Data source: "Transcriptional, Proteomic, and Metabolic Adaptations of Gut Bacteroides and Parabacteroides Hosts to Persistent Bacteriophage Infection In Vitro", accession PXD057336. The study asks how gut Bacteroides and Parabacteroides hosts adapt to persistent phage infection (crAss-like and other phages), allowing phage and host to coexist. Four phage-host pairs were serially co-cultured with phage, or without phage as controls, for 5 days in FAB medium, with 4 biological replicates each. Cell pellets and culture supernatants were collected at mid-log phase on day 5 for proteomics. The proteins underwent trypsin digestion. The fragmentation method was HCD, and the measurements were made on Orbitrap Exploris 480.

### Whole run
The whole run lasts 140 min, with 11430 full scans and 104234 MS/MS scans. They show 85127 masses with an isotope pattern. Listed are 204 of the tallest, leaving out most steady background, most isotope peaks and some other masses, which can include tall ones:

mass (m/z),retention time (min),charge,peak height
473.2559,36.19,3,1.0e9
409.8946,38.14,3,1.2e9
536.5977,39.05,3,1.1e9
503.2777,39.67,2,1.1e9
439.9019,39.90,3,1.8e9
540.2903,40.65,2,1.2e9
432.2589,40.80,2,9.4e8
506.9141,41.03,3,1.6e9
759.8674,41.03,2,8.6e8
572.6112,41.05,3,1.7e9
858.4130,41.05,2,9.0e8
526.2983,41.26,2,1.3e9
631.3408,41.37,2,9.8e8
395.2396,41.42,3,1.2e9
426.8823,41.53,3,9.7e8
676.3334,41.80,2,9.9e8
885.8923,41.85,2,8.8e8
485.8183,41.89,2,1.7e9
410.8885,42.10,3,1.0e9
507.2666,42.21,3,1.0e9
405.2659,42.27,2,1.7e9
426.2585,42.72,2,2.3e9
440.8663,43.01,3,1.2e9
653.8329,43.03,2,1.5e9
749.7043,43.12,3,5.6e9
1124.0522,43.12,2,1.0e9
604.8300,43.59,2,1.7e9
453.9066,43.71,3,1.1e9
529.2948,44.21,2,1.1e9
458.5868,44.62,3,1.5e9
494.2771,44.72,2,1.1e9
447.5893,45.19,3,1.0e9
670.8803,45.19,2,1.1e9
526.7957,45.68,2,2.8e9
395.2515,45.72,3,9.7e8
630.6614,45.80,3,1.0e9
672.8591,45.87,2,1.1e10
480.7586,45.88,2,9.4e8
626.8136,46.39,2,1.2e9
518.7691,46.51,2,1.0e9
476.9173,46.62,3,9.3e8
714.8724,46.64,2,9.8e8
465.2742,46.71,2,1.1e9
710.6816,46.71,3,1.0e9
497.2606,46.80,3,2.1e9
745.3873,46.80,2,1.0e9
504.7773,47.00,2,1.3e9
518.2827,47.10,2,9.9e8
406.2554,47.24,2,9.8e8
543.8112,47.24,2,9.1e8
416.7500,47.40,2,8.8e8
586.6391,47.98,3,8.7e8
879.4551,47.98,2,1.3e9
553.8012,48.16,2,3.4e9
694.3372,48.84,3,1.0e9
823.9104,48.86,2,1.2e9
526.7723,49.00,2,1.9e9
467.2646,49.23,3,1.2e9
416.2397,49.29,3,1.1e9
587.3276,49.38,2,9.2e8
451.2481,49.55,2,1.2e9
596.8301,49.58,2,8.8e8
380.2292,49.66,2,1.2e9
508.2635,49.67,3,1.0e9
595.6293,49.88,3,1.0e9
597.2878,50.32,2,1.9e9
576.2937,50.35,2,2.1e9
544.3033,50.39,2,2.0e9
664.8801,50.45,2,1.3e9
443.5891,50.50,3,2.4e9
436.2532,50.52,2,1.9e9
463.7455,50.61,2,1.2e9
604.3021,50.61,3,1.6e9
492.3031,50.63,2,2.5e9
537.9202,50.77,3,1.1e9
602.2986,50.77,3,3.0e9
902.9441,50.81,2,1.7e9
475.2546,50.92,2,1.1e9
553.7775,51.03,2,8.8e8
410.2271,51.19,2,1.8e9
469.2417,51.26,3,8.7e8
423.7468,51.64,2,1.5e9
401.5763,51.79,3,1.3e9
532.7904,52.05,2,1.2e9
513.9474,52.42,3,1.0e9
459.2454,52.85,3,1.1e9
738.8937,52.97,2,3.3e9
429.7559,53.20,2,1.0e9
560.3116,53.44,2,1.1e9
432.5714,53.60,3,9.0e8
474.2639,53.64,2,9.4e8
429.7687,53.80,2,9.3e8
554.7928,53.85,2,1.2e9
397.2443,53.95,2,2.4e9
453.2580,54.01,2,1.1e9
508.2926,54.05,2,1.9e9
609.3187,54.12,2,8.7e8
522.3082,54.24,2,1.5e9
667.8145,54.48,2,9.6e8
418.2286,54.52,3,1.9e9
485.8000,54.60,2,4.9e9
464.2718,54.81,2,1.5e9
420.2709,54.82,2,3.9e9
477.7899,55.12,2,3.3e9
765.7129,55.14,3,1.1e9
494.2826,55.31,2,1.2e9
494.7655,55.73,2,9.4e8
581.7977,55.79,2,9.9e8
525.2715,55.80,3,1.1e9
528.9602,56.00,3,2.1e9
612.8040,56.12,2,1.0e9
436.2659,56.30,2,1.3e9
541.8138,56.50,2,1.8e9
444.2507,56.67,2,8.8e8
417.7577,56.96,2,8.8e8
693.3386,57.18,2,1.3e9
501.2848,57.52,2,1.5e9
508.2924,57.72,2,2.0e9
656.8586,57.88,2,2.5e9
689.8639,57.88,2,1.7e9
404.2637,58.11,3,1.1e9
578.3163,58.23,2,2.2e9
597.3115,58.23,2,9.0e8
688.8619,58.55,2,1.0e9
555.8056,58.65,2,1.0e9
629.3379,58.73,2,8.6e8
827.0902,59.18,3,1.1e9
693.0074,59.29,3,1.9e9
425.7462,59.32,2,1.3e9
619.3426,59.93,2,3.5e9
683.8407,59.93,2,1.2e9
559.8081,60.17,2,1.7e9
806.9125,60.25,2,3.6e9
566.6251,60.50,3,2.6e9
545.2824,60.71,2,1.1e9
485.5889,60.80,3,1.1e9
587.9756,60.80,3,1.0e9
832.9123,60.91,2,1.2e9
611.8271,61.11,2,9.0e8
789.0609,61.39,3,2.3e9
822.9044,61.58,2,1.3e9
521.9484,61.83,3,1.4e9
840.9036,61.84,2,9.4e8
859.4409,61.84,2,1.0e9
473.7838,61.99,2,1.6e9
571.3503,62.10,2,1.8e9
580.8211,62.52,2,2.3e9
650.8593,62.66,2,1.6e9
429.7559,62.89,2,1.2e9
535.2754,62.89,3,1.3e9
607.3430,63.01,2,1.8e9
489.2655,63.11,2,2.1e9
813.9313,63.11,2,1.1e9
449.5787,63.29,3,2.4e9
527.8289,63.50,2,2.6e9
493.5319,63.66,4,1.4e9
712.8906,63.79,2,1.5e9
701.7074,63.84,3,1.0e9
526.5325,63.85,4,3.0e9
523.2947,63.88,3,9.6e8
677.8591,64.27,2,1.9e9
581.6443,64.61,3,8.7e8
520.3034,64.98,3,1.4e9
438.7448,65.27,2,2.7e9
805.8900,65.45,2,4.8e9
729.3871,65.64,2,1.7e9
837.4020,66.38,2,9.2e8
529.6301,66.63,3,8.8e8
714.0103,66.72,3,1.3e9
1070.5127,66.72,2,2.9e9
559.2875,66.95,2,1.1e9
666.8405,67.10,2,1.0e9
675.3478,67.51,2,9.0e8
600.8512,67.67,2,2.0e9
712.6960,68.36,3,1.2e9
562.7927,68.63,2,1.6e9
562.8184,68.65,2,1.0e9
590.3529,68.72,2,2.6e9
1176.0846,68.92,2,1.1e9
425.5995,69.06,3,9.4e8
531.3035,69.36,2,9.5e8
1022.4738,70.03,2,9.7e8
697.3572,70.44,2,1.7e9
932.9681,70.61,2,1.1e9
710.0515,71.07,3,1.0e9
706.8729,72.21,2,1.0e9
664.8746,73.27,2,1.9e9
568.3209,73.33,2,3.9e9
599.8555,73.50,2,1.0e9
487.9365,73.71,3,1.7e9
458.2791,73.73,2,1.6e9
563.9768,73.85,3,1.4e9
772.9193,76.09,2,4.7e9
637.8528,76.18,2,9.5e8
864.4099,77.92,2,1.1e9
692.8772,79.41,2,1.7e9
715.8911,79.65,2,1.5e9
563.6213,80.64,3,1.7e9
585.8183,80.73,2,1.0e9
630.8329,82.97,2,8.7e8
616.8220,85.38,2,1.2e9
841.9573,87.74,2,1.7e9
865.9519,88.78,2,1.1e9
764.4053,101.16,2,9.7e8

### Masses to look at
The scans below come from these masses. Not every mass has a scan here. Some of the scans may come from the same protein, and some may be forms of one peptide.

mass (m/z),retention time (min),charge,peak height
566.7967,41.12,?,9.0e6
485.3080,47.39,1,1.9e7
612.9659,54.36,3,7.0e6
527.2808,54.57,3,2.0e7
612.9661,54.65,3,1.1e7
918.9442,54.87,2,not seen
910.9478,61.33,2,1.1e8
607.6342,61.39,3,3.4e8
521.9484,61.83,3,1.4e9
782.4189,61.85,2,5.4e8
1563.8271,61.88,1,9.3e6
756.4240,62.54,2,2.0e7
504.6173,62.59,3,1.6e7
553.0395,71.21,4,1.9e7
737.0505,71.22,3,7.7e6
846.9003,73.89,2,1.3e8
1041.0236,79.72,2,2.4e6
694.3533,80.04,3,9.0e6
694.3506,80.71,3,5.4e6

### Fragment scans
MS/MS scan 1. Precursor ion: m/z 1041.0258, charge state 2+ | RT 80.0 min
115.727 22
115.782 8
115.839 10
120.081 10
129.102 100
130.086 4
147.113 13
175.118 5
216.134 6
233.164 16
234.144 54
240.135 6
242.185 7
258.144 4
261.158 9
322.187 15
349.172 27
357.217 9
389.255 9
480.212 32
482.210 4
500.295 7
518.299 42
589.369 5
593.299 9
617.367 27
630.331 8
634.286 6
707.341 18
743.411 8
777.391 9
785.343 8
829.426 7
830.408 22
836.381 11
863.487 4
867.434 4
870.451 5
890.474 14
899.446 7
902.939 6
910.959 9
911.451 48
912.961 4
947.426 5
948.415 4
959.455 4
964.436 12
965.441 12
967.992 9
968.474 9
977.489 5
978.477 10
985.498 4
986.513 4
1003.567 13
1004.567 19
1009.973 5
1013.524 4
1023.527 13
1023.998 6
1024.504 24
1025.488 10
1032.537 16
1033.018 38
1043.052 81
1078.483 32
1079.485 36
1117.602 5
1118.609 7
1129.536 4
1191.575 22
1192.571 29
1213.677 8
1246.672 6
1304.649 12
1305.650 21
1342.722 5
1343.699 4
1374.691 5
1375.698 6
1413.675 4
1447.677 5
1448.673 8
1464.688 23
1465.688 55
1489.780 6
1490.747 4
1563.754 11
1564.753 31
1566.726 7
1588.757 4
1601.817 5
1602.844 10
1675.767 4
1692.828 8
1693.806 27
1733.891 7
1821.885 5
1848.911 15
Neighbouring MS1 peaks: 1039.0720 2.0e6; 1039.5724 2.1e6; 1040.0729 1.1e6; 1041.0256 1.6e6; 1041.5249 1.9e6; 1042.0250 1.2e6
Annotation: 147.113 y1; 234.144 y2; 349.172 y3; 480.212 y4; 593.299 y5; 707.341 y6; 836.381 y7; 964.436 y8; 1078.483 y9; 1191.575 y10; 1304.649 y11; 1464.688 y12; 1563.754 y13; 910.959 y15^2+; 261.158 b2; 389.255 b3; 518.299 b4; 617.367 b5; 777.391 b6; 890.474 b7; 1003.567 b8; 1117.602 b9; 1374.691 b11; 1601.817 b13; 129.102 y1-H2O; 130.086 y1-NH3; 216.134 y2-H2O; 947.426 y8-NH3; 1447.677 y12-NH3; 1675.767 y14-NH3; 500.295 b4-H2O; 959.455 b16-NH3^2+; 233.164 a2; 589.369 a5; 120.081 immonium F; 965.441 y8 iso1; 1079.485 y9 iso1; 1118.609 b9 iso1; 1192.571 y10 iso1; 1375.698 b11 iso1; 1448.673 y12-NH3 iso1
Possible peptides:
  FLKEVC(+57.02)LLNQENIMDSK, 99%

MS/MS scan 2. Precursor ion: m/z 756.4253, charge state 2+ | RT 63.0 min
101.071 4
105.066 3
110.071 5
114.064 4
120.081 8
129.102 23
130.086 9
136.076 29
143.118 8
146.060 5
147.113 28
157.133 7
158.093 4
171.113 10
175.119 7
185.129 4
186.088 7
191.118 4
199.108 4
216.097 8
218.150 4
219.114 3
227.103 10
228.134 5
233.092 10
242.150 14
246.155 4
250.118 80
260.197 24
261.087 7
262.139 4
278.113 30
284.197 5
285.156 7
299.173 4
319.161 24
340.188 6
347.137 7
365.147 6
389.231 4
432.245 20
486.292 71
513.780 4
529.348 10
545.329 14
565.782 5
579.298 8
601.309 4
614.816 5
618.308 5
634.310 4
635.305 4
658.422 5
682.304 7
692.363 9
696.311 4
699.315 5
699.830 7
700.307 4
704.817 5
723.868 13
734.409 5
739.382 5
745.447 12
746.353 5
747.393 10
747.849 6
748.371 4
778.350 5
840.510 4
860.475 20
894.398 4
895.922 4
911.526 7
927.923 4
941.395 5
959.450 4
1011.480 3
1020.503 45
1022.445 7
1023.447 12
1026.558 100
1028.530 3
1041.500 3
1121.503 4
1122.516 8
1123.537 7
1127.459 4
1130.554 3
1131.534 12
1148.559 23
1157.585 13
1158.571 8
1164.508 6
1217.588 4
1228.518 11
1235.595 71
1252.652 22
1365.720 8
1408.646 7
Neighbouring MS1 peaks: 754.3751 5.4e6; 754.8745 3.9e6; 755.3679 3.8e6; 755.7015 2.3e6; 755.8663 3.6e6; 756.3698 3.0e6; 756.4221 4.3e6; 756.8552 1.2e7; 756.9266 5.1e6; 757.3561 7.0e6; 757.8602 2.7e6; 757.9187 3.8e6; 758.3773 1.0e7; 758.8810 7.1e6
Annotation: 147.113 y1; 260.197 y2; 486.292 y4; 601.309 y5; 911.526 b9; 1026.558 b10; 513.780 b10^2+; 1252.652 b12; 1365.720 b13; 129.102 y1-H2O; 130.086 y1-NH3; 618.308 b12-NH3^2+; 284.197 internal VLA; 340.188 internal PEL
Possible peptides:
  TVREVLAAADPELK, 90%
Probable co-eluting peptide: NYSQC(+57.02)DSLLLGDK [z=2] - 262.139 y2; 278.113 b2; 319.161 y3; 365.147 b3; 432.245 y4; 545.329 y5; 745.447 y7; 860.475 y8; 1020.503 y9; 1148.559 y10; 1235.595 y11

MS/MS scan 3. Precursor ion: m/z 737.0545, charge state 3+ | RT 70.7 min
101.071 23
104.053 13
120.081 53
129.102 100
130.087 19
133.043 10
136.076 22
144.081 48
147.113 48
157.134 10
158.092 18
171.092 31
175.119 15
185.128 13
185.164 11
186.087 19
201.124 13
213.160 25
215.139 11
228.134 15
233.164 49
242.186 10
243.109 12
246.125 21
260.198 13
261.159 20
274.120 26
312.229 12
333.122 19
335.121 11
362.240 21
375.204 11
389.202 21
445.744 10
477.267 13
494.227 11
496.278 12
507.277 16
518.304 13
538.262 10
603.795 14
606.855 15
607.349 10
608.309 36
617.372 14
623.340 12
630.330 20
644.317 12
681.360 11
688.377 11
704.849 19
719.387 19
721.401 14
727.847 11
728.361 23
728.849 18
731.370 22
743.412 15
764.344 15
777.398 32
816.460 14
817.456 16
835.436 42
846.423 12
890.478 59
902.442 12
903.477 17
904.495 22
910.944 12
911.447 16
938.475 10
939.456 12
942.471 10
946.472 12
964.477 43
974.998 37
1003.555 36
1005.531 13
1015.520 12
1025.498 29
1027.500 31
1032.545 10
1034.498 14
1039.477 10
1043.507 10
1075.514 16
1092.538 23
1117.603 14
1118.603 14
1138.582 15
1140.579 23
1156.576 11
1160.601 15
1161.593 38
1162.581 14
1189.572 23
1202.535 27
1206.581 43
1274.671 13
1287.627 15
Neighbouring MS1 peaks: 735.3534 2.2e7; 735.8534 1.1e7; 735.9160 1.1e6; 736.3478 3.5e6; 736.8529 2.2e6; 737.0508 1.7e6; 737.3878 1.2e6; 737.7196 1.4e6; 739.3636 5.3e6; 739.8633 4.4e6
Relative to scan 1, the neutral mass is about 128.10 Da heavier. Shared peaks include scan 1's b2, b4, b5, b6, b7, b8, b9 and y1. Moved by the same mass: scan 1's y2 to 362.240 (y3 here), y3 to 477.267 (y4 here), y4 to 608.309 (y5 here), y5 to 721.401 (y6 here), y6 to 835.436 (y7 here).
Annotation: 147.113 y1; 362.240 y3; 477.267 y4; 608.309 y5; 721.401 y6; 835.436 y7; 964.477 y8; 1092.538 y9; 1206.581 y10; 603.795 y10^2+; 846.423 y14^2+; 910.944 y15^2+; 974.998 y16^2+; 261.159 b2; 518.304 b4; 617.372 b5; 777.398 b6; 389.202 b6^2+; 890.478 b7; 445.744 b7^2+; 1003.555 b8; 1117.603 b9; 623.340 b10^2+; 129.102 y1-H2O; 130.087 y1-NH3; 946.472 y8-H2O; 1075.514 y9-NH3; 538.262 y9-NH3^2+; 902.442 y15-NH3^2+; 233.164 a2; 731.370 p-NH3^3+; 228.134 internal LN; 242.186 internal LK; 243.109 internal NQ; 274.120 internal C(+57.02)L; 101.071 immonium Q; 104.053 immonium M; 120.081 immonium F; 133.043 immonium C(cam); 911.447 y15^2+ iso1; 1118.603 b9 iso1
Possible peptides:
  FLKEVC(+57.02)LLNQENIMDSKK, 90%

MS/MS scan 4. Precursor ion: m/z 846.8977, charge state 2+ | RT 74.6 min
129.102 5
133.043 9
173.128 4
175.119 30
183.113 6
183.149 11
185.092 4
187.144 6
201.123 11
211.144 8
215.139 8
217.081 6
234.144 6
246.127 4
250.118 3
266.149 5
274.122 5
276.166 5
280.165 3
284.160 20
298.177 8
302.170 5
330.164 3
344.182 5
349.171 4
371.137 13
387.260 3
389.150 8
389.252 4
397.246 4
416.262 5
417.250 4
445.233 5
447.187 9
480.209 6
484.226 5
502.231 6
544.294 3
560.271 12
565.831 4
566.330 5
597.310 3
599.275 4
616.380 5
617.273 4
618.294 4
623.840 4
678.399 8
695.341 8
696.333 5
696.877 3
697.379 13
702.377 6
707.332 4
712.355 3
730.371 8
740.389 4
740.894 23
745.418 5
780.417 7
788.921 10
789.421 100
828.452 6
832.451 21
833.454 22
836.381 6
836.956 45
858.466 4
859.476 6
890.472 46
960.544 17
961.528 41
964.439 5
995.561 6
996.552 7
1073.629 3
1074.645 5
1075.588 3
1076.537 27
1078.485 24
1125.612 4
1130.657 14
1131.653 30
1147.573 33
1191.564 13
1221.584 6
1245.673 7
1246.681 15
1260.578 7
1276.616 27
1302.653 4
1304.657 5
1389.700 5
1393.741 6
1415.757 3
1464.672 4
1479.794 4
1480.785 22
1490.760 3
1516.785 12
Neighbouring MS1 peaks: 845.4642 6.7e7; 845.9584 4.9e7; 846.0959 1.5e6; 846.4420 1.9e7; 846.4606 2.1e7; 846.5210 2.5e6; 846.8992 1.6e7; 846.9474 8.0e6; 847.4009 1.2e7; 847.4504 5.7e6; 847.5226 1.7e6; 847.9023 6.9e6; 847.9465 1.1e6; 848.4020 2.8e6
Against scan 1, the neutral mass is about 388.26 Da lighter. Recurring here: scan 1's y4, y6, y7, y8, y9, y10, y11 and y12.
Annotation: 234.144 y2; 349.171 y3; 480.209 y4; 707.332 y6; 836.381 y7; 964.439 y8; 1078.485 y9; 1191.564 y10; 1304.657 y11; 1464.672 y12; 389.150 b3; 502.231 b4; 129.102 y1-H2O; 371.137 b3-H2O; 484.226 b4-H2O; 597.310 b5-H2O; 201.123 a2; 133.043 immonium C(cam)
Possible peptides:
  EVC(+57.02)LLNQENIMDSK, 90%
Probable co-eluting peptide: LPSFDGLKSENIITR [z=2] - 175.119 y1; 211.144 b2; 276.166 y2; 298.177 b3; 389.252 y3; 560.271 b5; 616.380 y5; 730.371 b7; 745.418 y6; 832.451 y7; 858.466 b8; 960.544 y8; 1073.629 y9; 1130.657 y10; 1245.673 y11

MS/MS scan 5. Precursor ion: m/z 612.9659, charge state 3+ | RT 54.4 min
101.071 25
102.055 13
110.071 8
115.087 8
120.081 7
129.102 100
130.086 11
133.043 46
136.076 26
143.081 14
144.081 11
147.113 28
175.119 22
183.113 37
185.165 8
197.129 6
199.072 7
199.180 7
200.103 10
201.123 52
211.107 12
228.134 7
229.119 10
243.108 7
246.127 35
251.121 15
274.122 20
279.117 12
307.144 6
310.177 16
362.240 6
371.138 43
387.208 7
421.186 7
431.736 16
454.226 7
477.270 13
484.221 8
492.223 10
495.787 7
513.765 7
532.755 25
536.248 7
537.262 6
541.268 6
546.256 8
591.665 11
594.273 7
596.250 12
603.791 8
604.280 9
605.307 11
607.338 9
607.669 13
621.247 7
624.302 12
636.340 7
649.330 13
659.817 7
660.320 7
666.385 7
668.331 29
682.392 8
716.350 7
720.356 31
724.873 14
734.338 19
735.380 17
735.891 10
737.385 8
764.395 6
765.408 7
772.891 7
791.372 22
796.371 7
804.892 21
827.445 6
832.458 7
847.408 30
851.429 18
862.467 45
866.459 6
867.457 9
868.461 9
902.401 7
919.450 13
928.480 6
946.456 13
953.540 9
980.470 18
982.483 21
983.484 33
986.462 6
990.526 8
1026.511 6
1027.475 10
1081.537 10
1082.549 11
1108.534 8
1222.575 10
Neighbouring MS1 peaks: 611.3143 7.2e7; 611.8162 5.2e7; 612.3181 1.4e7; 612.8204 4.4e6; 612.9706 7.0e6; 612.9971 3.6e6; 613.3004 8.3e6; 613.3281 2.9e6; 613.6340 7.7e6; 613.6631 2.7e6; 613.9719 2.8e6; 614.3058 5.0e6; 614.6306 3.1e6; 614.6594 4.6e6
Relative to scan 4, the neutral mass is about 144.10 Da heavier. Moved by the same mass: scan 4's y4 to 624.302 (y5 here), y6 to 851.429 (y7 here), y7 to 980.470 (y8 here), y8 to 1108.534 (y9 here), y9 to 1222.575 (y10 here).
Annotation: 147.113 y1; 362.240 y3; 477.270 y4; 624.302 y5; 737.385 y6; 851.429 y7; 980.470 y8; 1108.534 y9; 1222.575 y10; 668.331 y11^2+; 724.873 y12^2+; 804.892 y13^2+; 229.119 b2; 986.462 b8; 129.102 y1-H2O; 130.086 y1-NH3; 720.356 y6-NH3; 546.256 y9-NH3^2+; 659.817 y11-NH3^2+; 772.891 y13-CH4SO^2+; 796.371 y13-NH3^2+; 211.107 b2-H2O; 371.138 b3-H2O; 484.221 b4-H2O; 102.055 a1; 201.123 a2; 387.208 internal C(+57.02)LL; 101.071 immonium Q; 133.043 immonium C(cam); 660.320 y11-NH3^2+ iso1
Possible peptides:
  EVC(+57.02)LLNQENIM(+15.99)DSKK, 99%

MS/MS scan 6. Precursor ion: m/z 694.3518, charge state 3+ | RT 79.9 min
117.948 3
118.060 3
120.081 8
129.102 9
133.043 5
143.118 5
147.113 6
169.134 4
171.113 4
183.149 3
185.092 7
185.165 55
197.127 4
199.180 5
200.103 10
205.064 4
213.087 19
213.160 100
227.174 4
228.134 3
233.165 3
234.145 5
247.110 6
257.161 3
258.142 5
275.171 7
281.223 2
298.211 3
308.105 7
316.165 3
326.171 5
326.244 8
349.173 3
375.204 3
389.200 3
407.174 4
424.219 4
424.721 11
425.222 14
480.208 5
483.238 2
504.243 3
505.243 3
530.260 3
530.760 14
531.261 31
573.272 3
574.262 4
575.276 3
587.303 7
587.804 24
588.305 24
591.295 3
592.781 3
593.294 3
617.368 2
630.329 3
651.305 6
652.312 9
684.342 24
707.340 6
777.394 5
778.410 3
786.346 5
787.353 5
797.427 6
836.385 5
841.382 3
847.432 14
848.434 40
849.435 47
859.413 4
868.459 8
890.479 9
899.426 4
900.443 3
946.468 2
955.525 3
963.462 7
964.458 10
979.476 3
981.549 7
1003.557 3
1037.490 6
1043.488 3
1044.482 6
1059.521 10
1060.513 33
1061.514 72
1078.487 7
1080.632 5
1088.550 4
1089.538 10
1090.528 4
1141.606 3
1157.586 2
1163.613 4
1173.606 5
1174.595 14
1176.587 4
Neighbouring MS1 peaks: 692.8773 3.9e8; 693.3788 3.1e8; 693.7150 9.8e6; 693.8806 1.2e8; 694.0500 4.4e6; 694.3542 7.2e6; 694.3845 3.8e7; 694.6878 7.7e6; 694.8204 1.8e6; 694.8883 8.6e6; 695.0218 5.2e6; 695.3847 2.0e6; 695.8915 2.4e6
Same neutral mass as scan 1, at another charge and at about the same time. Recurring here: scan 1's y2, y3, y4, y5, y6, y7, y8 and y9.
Annotation: 147.113 y1; 234.145 y2; 349.173 y3; 480.208 y4; 593.294 y5; 707.340 y6; 836.385 y7; 964.458 y8; 1078.487 y9; 617.368 b5; 777.394 b6; 389.200 b6^2+; 890.479 b7; 1003.557 b8; 129.102 y1-H2O; 575.276 y5-H2O; 233.165 a2; 120.081 immonium F; 133.043 immonium C(cam)
Possible peptides:
  FLKEVC(+57.02)LLNQENIMDSK, 90%
Probable co-eluting peptide: VILPDPVFNDQK [z=2] - 213.160 b2; 275.171 y2; 326.244 b3; 504.243 y4; 651.305 y5; 847.432 y7

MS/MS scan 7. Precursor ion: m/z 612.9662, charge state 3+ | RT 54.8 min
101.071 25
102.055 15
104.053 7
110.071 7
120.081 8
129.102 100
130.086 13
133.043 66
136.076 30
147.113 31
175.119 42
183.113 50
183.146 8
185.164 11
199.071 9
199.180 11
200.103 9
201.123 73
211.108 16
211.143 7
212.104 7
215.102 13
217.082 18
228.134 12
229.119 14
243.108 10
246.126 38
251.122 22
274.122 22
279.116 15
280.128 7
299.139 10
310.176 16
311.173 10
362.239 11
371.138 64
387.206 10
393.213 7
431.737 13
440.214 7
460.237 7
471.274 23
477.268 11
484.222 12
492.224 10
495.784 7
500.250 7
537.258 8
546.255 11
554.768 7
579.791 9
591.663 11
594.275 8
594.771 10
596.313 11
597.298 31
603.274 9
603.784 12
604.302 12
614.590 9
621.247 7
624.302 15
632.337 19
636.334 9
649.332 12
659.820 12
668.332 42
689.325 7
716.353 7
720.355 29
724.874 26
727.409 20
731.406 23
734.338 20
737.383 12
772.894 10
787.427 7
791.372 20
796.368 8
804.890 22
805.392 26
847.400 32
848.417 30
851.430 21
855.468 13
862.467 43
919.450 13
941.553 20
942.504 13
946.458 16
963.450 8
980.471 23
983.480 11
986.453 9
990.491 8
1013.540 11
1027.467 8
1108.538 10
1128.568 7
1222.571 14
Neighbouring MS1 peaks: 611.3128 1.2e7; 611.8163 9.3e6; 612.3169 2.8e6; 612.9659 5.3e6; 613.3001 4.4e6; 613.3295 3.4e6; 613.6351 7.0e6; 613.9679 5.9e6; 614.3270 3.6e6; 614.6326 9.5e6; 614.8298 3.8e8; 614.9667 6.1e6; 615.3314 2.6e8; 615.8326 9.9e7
Same precursor as scan 5 and at about the same time. The peaks in common include that scan's y6, y7, y8, y9, y10, y11^2+, y12^2+ and y13^2+.
Annotation: 147.113 y1; 362.239 y3; 477.268 y4; 624.302 y5; 737.383 y6; 851.430 y7; 980.471 y8; 1108.538 y9; 554.768 y9^2+; 1222.571 y10; 668.332 y11^2+; 724.874 y12^2+; 804.890 y13^2+; 229.119 b2; 986.453 b8; 129.102 y1-H2O; 130.086 y1-NH3; 460.237 y4-NH3; 720.355 y6-NH3; 787.427 y7-CH4SO; 963.450 y8-NH3; 546.255 y9-NH3^2+; 603.274 y10-NH3^2+; 636.334 y11-CH4SO^2+; 659.820 y11-NH3^2+; 772.894 y13-CH4SO^2+; 796.368 y13-NH3^2+; 211.108 b2-H2O; 371.138 b3-H2O; 484.222 b4-H2O; 102.055 a1; 201.123 a2; 387.206 internal C(+57.02)LL; 101.071 immonium Q; 104.053 immonium M; 133.043 immonium C(cam); 805.392 y13^2+ iso1
Possible peptides:
  EVC(+57.02)LLNQENIM(+15.99)DSKK, 99%

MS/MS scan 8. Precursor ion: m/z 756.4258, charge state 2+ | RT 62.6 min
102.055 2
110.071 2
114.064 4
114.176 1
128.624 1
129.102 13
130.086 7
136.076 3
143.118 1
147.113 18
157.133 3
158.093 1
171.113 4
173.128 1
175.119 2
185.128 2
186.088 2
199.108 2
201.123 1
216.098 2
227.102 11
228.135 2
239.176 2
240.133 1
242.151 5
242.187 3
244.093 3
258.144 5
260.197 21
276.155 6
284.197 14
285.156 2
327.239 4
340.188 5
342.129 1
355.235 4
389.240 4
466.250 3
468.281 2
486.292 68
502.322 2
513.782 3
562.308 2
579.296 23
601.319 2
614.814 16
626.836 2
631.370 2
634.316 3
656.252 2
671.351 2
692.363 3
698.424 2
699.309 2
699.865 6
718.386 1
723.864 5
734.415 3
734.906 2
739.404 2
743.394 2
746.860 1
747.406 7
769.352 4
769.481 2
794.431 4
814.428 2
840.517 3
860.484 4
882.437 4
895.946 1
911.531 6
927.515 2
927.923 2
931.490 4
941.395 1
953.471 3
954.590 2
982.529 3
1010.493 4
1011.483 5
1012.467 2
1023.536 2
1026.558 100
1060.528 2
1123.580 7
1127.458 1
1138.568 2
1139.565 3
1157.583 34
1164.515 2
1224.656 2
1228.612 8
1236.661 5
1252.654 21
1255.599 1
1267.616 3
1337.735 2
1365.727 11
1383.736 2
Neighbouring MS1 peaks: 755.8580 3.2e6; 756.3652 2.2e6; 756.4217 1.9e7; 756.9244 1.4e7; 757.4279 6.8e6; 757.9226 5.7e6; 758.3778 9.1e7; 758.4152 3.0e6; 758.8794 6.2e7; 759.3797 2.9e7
Same precursor as scan 2 and at about the same time. Shared peaks include scan 2's b10, b10^2+, b12, b13, y1, y2, y4 and y5.
Annotation: 147.113 y1; 260.197 y2; 389.240 y3; 486.292 y4; 601.319 y5; 743.394 y7; 814.428 y8; 927.515 y9; 201.123 b2; 698.424 b6; 911.531 b9; 1026.558 b10; 513.782 b10^2+; 562.308 b11^2+; 1252.654 b12; 626.836 b12^2+; 1365.727 b13; 129.102 y1-H2O; 130.086 y1-NH3; 242.187 y2-H2O; 468.281 y4-H2O; 173.128 a2; 1224.656 a12; 1337.735 a13; 157.133 internal LA-CO; 185.128 internal LA; 199.108 internal PE-CO; 227.102 internal PE; 340.188 internal PEL; 342.129 internal DPE; 102.055 immonium E
Possible peptides:
  TVREVLAAADPELK, 99%
Probable co-eluting peptide: LGIAPEHYEIIEK [z=2] - 171.113 b2; 276.155 y2; 284.197 b3; 355.235 b4; 502.322 y4; 631.370 y5; 718.386 b7; 794.431 y6; 931.490 y7; 1010.493 b9; 1060.528 y8; 1123.580 b10; 1157.583 y9; 1236.661 b11

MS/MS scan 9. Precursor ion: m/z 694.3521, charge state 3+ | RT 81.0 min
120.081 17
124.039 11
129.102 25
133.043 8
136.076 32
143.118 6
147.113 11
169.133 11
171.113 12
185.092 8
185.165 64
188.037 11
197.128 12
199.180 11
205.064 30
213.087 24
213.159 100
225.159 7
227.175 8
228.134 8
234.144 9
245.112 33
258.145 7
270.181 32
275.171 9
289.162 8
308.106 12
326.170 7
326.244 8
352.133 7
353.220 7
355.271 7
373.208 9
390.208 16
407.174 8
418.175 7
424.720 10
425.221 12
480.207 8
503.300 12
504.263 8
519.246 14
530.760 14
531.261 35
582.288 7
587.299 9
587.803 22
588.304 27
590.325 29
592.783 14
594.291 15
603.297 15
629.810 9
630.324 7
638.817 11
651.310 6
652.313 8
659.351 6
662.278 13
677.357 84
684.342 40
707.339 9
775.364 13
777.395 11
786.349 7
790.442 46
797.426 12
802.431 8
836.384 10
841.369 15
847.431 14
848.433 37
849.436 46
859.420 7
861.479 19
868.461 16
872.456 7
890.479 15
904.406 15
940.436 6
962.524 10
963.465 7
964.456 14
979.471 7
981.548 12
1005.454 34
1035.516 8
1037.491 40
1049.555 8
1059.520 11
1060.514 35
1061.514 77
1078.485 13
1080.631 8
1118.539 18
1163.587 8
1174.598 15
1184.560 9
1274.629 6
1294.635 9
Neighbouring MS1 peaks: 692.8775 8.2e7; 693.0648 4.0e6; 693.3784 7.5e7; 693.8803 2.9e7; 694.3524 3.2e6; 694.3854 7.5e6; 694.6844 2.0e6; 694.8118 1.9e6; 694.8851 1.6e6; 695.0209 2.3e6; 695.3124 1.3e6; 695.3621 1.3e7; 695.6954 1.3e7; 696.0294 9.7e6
Same precursor as scan 6. Recurring here: scan 6's b6, b7, y1, y2, y4, y6, y7 and y9.
Annotation: 147.113 y1; 234.144 y2; 480.207 y4; 707.339 y6; 836.384 y7; 1078.485 y9; 777.395 b6; 890.479 b7; 129.102 y1-H2O; 120.081 immonium F; 133.043 immonium C(cam)
Possible peptides:
  FLKEVC(+57.02)LLNQENIMDSK, 90%
Probable co-eluting peptide: GM(+15.99)FPVFC(+57.02)VC(+57.02)AGK [z=2] - 205.064 b2; 275.171 y3; 352.133 b3; 841.369 y7; 940.436 y8; 1037.491 y9; 1184.560 y10

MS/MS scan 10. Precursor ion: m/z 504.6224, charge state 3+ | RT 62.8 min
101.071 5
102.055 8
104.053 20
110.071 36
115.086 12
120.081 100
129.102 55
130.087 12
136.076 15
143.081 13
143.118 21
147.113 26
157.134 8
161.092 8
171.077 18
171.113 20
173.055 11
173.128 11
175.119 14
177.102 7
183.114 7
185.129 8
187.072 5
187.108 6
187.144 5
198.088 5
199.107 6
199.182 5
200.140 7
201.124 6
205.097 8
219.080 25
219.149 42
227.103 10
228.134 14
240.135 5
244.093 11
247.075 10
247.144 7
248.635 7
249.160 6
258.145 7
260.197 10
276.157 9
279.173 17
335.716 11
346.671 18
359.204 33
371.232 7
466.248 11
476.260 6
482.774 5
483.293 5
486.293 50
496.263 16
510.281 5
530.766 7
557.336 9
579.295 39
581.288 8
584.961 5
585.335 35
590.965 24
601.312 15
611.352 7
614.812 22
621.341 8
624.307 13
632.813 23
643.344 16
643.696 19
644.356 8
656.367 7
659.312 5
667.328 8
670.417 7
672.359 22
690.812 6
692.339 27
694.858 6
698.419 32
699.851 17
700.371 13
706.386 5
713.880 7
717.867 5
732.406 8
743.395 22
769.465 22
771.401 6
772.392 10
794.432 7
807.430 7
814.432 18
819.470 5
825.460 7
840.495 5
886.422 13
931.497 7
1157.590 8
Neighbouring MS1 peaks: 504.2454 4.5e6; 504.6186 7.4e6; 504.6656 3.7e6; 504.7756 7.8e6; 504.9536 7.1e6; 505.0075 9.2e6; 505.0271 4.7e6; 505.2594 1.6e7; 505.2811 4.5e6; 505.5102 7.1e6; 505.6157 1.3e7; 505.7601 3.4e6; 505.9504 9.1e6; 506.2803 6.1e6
Same neutral mass as scan 8, at another charge and at about the same time. Recurring here: scan 8's b2, b6, y1, y2, y4, y7 and y8.
Annotation: 147.113 y1; 260.197 y2; 486.293 y4; 672.359 y6; 743.395 y7; 814.432 y8; 656.367 y12^2+; 201.124 b2; 585.335 b5; 698.419 b6; 769.465 b7; 840.495 b8; 129.102 y1-H2O; 130.087 y1-NH3; 371.232 y3-H2O; 183.114 b2-H2O; 173.128 a2; 102.055 immonium E
Possible peptides:
  TVREVLAAADPELK, 90%

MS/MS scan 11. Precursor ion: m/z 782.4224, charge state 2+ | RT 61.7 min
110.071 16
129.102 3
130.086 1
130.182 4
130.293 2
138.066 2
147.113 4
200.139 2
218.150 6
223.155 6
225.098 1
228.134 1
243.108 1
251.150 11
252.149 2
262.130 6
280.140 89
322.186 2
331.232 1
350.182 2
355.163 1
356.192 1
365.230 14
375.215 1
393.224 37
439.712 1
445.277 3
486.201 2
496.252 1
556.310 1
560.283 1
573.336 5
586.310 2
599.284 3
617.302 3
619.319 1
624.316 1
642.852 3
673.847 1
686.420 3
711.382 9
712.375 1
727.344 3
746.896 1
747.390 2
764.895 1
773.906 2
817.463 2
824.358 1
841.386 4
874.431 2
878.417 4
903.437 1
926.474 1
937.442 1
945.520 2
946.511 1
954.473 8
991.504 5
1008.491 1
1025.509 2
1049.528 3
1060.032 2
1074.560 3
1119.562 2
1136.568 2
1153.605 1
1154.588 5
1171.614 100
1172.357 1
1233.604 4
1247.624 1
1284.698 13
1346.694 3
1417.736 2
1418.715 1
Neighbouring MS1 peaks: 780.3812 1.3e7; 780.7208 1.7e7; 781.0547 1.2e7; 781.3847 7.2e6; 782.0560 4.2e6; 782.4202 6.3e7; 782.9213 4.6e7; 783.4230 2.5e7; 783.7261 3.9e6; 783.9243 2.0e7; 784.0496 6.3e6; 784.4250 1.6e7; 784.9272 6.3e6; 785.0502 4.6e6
Annotation: 147.113 y1; 218.150 y2; 331.232 y3; 445.277 y4; 573.336 y5; 686.420 y6; 817.463 y7; 945.520 y8; 1074.560 y9; 1171.614 y10; 586.310 y10^2+; 1284.698 y11; 642.852 y11^2+; 711.382 y12^2+; 746.896 y13^2+; 280.140 b3; 393.224 b4; 619.319 b6; 878.417 b8; 439.712 b8^2+; 991.504 b9; 496.252 b9^2+; 1119.562 b10; 560.283 b10^2+; 1233.604 b11; 617.302 b11^2+; 1346.694 b12; 673.847 b12^2+; 1417.736 b13; 129.102 y1-H2O; 130.086 y1-NH3; 200.139 y2-H2O; 556.310 y5-NH3; 1153.605 y10-H2O; 1154.588 y10-NH3; 262.130 b3-H2O; 375.215 b4-H2O; 252.149 a3; 365.230 a4; 773.906 p-NH3^2+; 223.155 internal HL-CO; 228.134 internal NI; 243.108 internal QN; 251.150 internal HL; 322.186 internal AHL; 355.163 internal PEQ; 356.192 internal IQN; 486.201 internal PEQM; 599.284 internal PEQMI; 727.344 internal PEQMIQ; 110.071 immonium H
Possible peptides:
  AAHLPEQMIQNIAK, 99%

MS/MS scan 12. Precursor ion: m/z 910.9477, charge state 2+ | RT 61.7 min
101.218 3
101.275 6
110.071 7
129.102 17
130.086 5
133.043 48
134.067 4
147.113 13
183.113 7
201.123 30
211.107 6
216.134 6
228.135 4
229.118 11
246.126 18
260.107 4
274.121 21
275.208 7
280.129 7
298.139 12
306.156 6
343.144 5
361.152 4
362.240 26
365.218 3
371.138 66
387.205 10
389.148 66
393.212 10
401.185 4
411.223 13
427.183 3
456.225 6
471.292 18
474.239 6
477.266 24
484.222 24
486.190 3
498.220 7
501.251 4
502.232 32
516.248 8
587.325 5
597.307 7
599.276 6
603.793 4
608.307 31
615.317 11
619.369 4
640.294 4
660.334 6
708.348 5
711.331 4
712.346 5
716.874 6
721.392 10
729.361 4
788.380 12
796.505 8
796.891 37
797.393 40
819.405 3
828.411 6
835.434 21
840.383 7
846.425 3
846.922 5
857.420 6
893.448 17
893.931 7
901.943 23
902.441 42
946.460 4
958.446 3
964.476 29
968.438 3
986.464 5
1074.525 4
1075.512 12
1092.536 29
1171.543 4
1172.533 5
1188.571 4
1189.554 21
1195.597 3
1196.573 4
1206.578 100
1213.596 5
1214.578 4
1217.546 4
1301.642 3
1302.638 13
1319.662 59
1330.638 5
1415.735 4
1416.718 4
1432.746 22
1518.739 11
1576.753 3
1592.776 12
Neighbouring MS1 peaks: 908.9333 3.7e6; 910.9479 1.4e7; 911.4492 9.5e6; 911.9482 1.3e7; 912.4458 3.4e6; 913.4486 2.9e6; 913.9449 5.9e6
Compared with scan 5, the neutral mass is about 16.00 Da lighter. Recurring here: that scan's b2, b8, y1, y3 and y4. Moved by the same mass: that scan's y5 to 608.307, y6 to 721.392, y7 to 835.434, y8 to 964.476, y9 to 1092.536.
Annotation: 147.113 y1; 275.208 y2; 362.240 y3; 477.266 y4; 608.307 y5; 721.392 y6; 835.434 y7; 964.476 y8; 1092.536 y9; 1206.578 y10; 603.793 y10^2+; 1319.662 y11; 660.334 y11^2+; 1432.746 y12; 716.874 y12^2+; 1592.776 y13; 796.891 y13^2+; 846.425 y14^2+; 229.118 b2; 389.148 b3; 502.232 b4; 615.317 b5; 729.361 b6; 857.420 b7; 986.464 b8; 1213.596 b10; 129.102 y1-H2O; 130.086 y1-NH3; 946.460 y8-H2O; 1074.525 y9-H2O; 1075.512 y9-NH3; 1188.571 y10-H2O; 1189.554 y10-NH3; 1301.642 y11-H2O; 1302.638 y11-NH3; 788.380 y13-NH3^2+; 211.107 b2-H2O; 371.138 b3-H2O; 484.222 b4-H2O; 597.307 b5-H2O; 201.123 a2; 361.152 a3; 474.239 a4; 587.325 a5; 901.943 p-H2O^2+; 902.441 p-NH3^2+; 216.134 internal SK; 228.135 internal LN; 246.126 internal C(+57.02)L-CO; 260.107 internal VC(+57.02); 274.121 internal C(+57.02)L; 387.205 internal C(+57.02)LL; 486.190 internal NQEN; 501.251 internal C(+57.02)LLN; 133.043 immonium C(cam); 797.393 y13^2+ iso1; 846.922 y14^2+ iso1
Possible peptides:
  EVC(+57.02)LLNQENIMDSKK, 99%

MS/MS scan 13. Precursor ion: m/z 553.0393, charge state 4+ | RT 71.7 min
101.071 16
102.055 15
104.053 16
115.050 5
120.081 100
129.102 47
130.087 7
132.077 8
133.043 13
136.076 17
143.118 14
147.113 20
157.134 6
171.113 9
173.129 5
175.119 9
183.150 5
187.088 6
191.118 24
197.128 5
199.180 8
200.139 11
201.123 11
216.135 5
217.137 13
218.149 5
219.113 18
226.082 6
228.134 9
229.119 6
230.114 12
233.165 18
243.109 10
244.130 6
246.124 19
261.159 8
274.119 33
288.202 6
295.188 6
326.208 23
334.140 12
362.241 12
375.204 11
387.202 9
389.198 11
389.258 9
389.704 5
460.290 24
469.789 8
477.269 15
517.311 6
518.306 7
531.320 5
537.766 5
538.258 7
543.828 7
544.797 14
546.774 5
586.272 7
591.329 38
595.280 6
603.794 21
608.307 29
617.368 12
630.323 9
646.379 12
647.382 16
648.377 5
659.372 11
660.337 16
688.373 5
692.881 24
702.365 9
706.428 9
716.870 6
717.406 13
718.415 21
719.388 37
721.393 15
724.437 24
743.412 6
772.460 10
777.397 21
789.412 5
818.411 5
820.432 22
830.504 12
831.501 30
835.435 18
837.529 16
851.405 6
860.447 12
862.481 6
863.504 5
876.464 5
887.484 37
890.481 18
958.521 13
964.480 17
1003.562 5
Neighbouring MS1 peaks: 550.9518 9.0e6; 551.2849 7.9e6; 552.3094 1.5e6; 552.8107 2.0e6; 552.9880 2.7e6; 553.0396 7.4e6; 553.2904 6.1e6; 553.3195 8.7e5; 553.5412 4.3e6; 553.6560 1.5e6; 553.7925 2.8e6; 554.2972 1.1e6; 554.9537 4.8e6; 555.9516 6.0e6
Same neutral mass as scan 3, in a different charge state. Recurring here: that scan's y1, y3, y4, y5, y6, y7, y8 and y10^2+.
Annotation: 147.113 y1; 362.241 y3; 477.269 y4; 608.307 y5; 721.393 y6; 835.435 y7; 964.480 y8; 546.774 y9^2+; 603.794 y10^2+; 660.337 y11^2+; 716.870 y12^2+; 261.159 b2; 389.258 b3; 518.306 b4; 617.368 b5; 777.397 b6; 389.198 b6^2+; 890.481 b7; 1003.562 b8; 129.102 y1-H2O; 130.087 y1-NH3; 818.411 y7-NH3; 537.766 y9-H2O^2+; 538.258 y9-NH3^2+; 595.280 y10-NH3^2+; 233.165 a2; 862.481 a7; 101.071 immonium Q; 102.055 immonium E; 104.053 immonium M; 120.081 immonium F; 133.043 immonium C(cam)
Possible peptides:
  FLKEVC(+57.02)LLNQENIMDSKK, 99%

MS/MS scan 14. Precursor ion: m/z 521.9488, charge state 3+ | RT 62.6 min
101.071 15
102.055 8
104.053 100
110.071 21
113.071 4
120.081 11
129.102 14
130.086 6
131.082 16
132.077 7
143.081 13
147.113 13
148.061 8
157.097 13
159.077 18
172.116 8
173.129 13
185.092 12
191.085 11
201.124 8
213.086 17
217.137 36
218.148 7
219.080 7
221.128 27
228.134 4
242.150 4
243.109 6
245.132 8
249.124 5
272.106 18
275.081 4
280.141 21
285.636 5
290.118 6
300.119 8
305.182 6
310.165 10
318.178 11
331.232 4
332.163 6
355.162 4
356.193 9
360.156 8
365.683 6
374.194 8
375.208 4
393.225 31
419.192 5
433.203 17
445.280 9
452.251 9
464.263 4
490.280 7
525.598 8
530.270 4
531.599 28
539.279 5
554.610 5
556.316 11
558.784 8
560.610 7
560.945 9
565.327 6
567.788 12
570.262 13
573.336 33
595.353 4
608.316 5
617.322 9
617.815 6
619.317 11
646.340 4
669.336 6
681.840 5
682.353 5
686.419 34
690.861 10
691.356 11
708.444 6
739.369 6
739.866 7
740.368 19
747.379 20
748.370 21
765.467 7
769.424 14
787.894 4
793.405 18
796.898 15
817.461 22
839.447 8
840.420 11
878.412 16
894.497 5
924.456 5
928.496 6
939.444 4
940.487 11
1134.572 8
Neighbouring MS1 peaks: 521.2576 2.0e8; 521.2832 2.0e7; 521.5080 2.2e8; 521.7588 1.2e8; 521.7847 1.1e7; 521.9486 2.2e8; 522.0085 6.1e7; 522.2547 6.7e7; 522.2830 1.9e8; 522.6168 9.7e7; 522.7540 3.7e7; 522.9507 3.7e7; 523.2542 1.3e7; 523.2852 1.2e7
The same neutral mass as scan 11, at another charge. Shared peaks include that scan's b8, y1, y2, y3, y4, y5, y6 and y7.
Annotation: 147.113 y1; 218.148 y2; 331.232 y3; 445.280 y4; 573.336 y5; 686.419 y6; 817.461 y7; 143.081 b2; 280.141 b3; 393.225 b4; 490.280 b5; 619.317 b6; 310.165 b6^2+; 747.379 b7; 374.194 b7^2+; 878.412 b8; 129.102 y1-H2O; 130.086 y1-NH3; 201.124 y2-NH3; 556.316 y5-NH3; 928.496 y8-NH3; 375.208 b4-H2O; 365.683 b7-NH3^2+; 355.162 internal PEQ; 356.193 internal IQN; 101.071 immonium Q; 102.055 immonium E; 104.053 immonium M; 110.071 immonium H
Possible peptides:
  AAHLPEQMIQNIAK, 99%

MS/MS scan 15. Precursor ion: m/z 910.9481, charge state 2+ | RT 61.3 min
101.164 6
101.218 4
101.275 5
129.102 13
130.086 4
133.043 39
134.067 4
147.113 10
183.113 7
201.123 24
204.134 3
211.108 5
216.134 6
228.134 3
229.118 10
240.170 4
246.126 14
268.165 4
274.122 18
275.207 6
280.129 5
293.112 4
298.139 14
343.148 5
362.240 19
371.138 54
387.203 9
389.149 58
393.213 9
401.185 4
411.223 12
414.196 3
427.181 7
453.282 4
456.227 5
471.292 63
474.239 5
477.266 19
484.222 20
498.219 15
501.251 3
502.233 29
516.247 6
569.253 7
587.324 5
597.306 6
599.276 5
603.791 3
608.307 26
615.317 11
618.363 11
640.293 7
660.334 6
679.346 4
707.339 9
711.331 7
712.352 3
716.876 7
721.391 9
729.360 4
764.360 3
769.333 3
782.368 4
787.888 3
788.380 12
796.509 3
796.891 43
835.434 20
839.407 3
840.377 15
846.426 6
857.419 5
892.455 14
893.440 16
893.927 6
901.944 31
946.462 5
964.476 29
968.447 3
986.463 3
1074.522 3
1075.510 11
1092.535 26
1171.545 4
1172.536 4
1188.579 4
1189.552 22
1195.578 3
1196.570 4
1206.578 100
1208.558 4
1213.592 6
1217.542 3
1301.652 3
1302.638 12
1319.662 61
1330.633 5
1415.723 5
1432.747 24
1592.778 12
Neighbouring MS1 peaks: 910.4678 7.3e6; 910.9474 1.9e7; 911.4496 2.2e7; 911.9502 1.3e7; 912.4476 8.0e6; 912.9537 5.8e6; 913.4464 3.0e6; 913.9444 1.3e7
The same precursor as scan 12 and at about the same time. Recurring here: that scan's y10^2+, y11, y11^2+, y12, y12^2+, y13, y13^2+ and y14^2+.
Annotation: 147.113 y1; 275.207 y2; 362.240 y3; 477.266 y4; 608.307 y5; 721.391 y6; 835.434 y7; 964.476 y8; 1092.535 y9; 1206.578 y10; 603.791 y10^2+; 1319.662 y11; 660.334 y11^2+; 1432.747 y12; 716.876 y12^2+; 1592.778 y13; 796.891 y13^2+; 846.426 y14^2+; 229.118 b2; 389.149 b3; 502.233 b4; 615.317 b5; 729.360 b6; 857.419 b7; 986.463 b8; 1213.592 b10; 129.102 y1-H2O; 130.086 y1-NH3; 946.462 y8-H2O; 1074.522 y9-H2O; 1075.510 y9-NH3; 1189.552 y10-NH3; 1301.652 y11-H2O; 1302.638 y11-NH3; 1415.723 y12-NH3; 787.888 y13-H2O^2+; 788.380 y13-NH3^2+; 211.108 b2-H2O; 371.138 b3-H2O; 484.222 b4-H2O; 597.306 b5-H2O; 839.407 b7-H2O; 968.447 b8-H2O; 1195.578 b10-H2O; 1196.570 b10-NH3; 201.123 a2; 474.239 a4; 587.324 a5; 901.944 p-H2O^2+; 216.134 internal SK; 228.134 internal LN; 246.126 internal C(+57.02)L-CO; 274.122 internal C(+57.02)L; 387.203 internal C(+57.02)LL; 501.251 internal C(+57.02)LLN; 133.043 immonium C(cam)
Possible peptides:
  EVC(+57.02)LLNQENIMDSKK, 99%

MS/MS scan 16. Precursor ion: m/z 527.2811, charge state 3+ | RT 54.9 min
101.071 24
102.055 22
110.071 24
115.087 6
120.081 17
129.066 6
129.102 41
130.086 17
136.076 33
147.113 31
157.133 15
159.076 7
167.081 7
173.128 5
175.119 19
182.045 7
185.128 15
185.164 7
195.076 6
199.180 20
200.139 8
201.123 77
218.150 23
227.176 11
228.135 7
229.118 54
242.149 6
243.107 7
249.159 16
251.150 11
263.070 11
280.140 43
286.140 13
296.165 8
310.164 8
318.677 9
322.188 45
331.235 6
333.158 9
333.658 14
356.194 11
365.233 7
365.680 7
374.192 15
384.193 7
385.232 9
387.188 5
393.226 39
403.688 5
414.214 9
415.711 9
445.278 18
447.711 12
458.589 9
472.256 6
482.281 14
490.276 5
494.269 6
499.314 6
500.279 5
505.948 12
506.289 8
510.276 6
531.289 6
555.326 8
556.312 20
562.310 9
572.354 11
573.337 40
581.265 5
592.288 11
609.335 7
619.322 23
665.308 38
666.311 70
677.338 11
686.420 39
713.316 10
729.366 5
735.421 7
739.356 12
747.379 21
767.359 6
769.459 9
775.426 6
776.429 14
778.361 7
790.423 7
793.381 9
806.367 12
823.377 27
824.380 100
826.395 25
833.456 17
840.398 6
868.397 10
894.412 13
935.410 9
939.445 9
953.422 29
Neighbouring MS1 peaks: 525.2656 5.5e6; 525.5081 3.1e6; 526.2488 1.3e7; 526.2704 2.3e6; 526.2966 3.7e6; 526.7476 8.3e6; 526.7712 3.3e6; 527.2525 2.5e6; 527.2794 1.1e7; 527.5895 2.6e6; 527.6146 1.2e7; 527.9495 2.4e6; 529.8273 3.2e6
Compared with scan 11, the neutral mass is about 15.99 Da heavier. Recurring here: that scan's b4, b6, y1, y2, y3, y4, y5 and y6. Shifted by that mass, divided by the ion's charge: scan 11's b8 to 894.412, b8^2+ to 447.711, y7 to 833.456.
Annotation: 147.113 y1; 218.150 y2; 331.235 y3; 445.278 y4; 573.337 y5; 686.420 y6; 833.456 y7; 280.140 b3; 393.226 b4; 490.276 b5; 619.322 b6; 310.164 b6^2+; 747.379 b7; 374.192 b7^2+; 894.412 b8; 447.711 b8^2+; 129.102 y1-H2O; 130.086 y1-NH3; 200.139 y2-H2O; 201.123 y2-NH3; 556.312 y5-NH3; 769.459 y7-CH4SO; 729.366 b7-H2O; 365.680 b7-NH3^2+; 115.087 a2; 505.948 p-CH4SO^3+; 790.423 p^2+; 356.194 internal IQN; 101.071 immonium Q; 102.055 immonium E; 110.071 immonium H
Possible peptides:
  AAHLPEQM(+15.99)IQNIAK, 99%
Probable co-eluting peptide: VEGTPMDFR [z=2] - 175.119 y1; 229.118 b2; 286.140 b3; 322.188 y2; 387.188 b4; 665.308 y5; 823.377 y7

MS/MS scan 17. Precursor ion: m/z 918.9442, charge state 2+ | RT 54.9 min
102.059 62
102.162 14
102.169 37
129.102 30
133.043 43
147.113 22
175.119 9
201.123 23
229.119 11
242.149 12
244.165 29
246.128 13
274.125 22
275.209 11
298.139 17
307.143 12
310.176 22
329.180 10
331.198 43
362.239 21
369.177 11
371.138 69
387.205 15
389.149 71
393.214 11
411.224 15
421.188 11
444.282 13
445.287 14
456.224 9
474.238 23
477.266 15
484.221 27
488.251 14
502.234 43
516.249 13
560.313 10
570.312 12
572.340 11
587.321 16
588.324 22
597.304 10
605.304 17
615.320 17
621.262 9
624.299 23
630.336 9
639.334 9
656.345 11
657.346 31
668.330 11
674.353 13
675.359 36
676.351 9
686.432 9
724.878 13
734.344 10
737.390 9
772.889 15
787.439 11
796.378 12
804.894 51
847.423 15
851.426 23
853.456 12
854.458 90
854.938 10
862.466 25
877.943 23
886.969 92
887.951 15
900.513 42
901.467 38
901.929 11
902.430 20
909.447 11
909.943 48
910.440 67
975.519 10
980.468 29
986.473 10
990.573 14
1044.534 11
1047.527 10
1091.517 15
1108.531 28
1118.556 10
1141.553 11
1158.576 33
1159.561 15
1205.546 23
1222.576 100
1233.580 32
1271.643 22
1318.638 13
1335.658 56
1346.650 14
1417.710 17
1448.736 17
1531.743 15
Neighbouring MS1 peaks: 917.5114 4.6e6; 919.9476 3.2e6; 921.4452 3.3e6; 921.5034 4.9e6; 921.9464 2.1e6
The same neutral mass as scan 5, in a different charge state. Recurring here: that scan's y6, y7, y8, y9, y10, y11^2+, y12^2+ and y13^2+.
Annotation: 147.113 y1; 275.209 y2; 362.239 y3; 477.266 y4; 624.299 y5; 737.390 y6; 851.426 y7; 980.468 y8; 1108.531 y9; 1222.576 y10; 1335.658 y11; 668.330 y11^2+; 1448.736 y12; 724.878 y12^2+; 804.894 y13^2+; 229.119 b2; 389.149 b3; 502.234 b4; 615.320 b5; 986.473 b8; 129.102 y1-H2O; 1044.534 y9-CH4SO; 1091.517 y9-NH3; 1158.576 y10-CH4SO; 1205.546 y10-NH3; 1318.638 y11-NH3; 772.889 y13-CH4SO^2+; 796.378 y13-NH3^2+; 371.138 b3-H2O; 484.221 b4-H2O; 597.304 b5-H2O; 201.123 a2; 474.238 a4; 587.321 a5; 909.943 p-H2O^2+; 910.440 p-NH3^2+; 387.205 internal C(+57.02)LL; 133.043 immonium C(cam)
Possible peptides:
  EVC(+57.02)LLNQENIM(+15.99)DSKK, 99%
Probable co-eluting peptide: YRSELAQAQADLANC(+57.02)K [z=2] - 307.143 y2; 421.188 y3; 605.304 y5; 1047.527 b9; 1118.556 b10; 1233.580 b11; 1417.710 b13; 1531.743 b14

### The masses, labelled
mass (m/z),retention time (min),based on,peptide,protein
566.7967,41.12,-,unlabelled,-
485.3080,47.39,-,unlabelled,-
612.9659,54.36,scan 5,EVC(+57.02)LLNQENIM(+15.99)DSKK,tsf
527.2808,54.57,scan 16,AAHLPEQM(+15.99)IQNIAK,tsf
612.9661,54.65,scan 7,EVC(+57.02)LLNQENIM(+15.99)DSKK,tsf
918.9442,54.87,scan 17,EVC(+57.02)LLNQENIM(+15.99)DSKK,tsf
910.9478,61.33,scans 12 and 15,EVC(+57.02)LLNQENIMDSKK,tsf
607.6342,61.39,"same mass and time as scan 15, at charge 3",EVC(+57.02)LLNQENIMDSKK,tsf
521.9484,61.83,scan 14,AAHLPEQMIQNIAK,tsf
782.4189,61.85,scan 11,AAHLPEQMIQNIAK,tsf
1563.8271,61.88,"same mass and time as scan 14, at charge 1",AAHLPEQMIQNIAK,tsf
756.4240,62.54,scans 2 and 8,TVREVLAAADPELK,tsf
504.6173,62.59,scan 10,TVREVLAAADPELK,tsf
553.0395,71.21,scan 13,FLKEVC(+57.02)LLNQENIMDSKK,tsf
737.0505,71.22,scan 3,FLKEVC(+57.02)LLNQENIMDSKK,tsf
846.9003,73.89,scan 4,EVC(+57.02)LLNQENIMDSK,tsf
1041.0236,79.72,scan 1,FLKEVC(+57.02)LLNQENIMDSK,tsf
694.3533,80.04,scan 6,FLKEVC(+57.02)LLNQENIMDSK,tsf
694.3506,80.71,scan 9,FLKEVC(+57.02)LLNQENIMDSK,tsf

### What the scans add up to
- Scans 1, 2, 3, 4, 5, 6, 7, 8, 9, 10, 11, 12, 13, 14, 15, 16 and 17: 6 peptides of Elongation factor Ts (tsf, A0A415MTS2, Bacteroides intestinalis). These scans cover residues 268-281 and 287-318 of its 330 residues.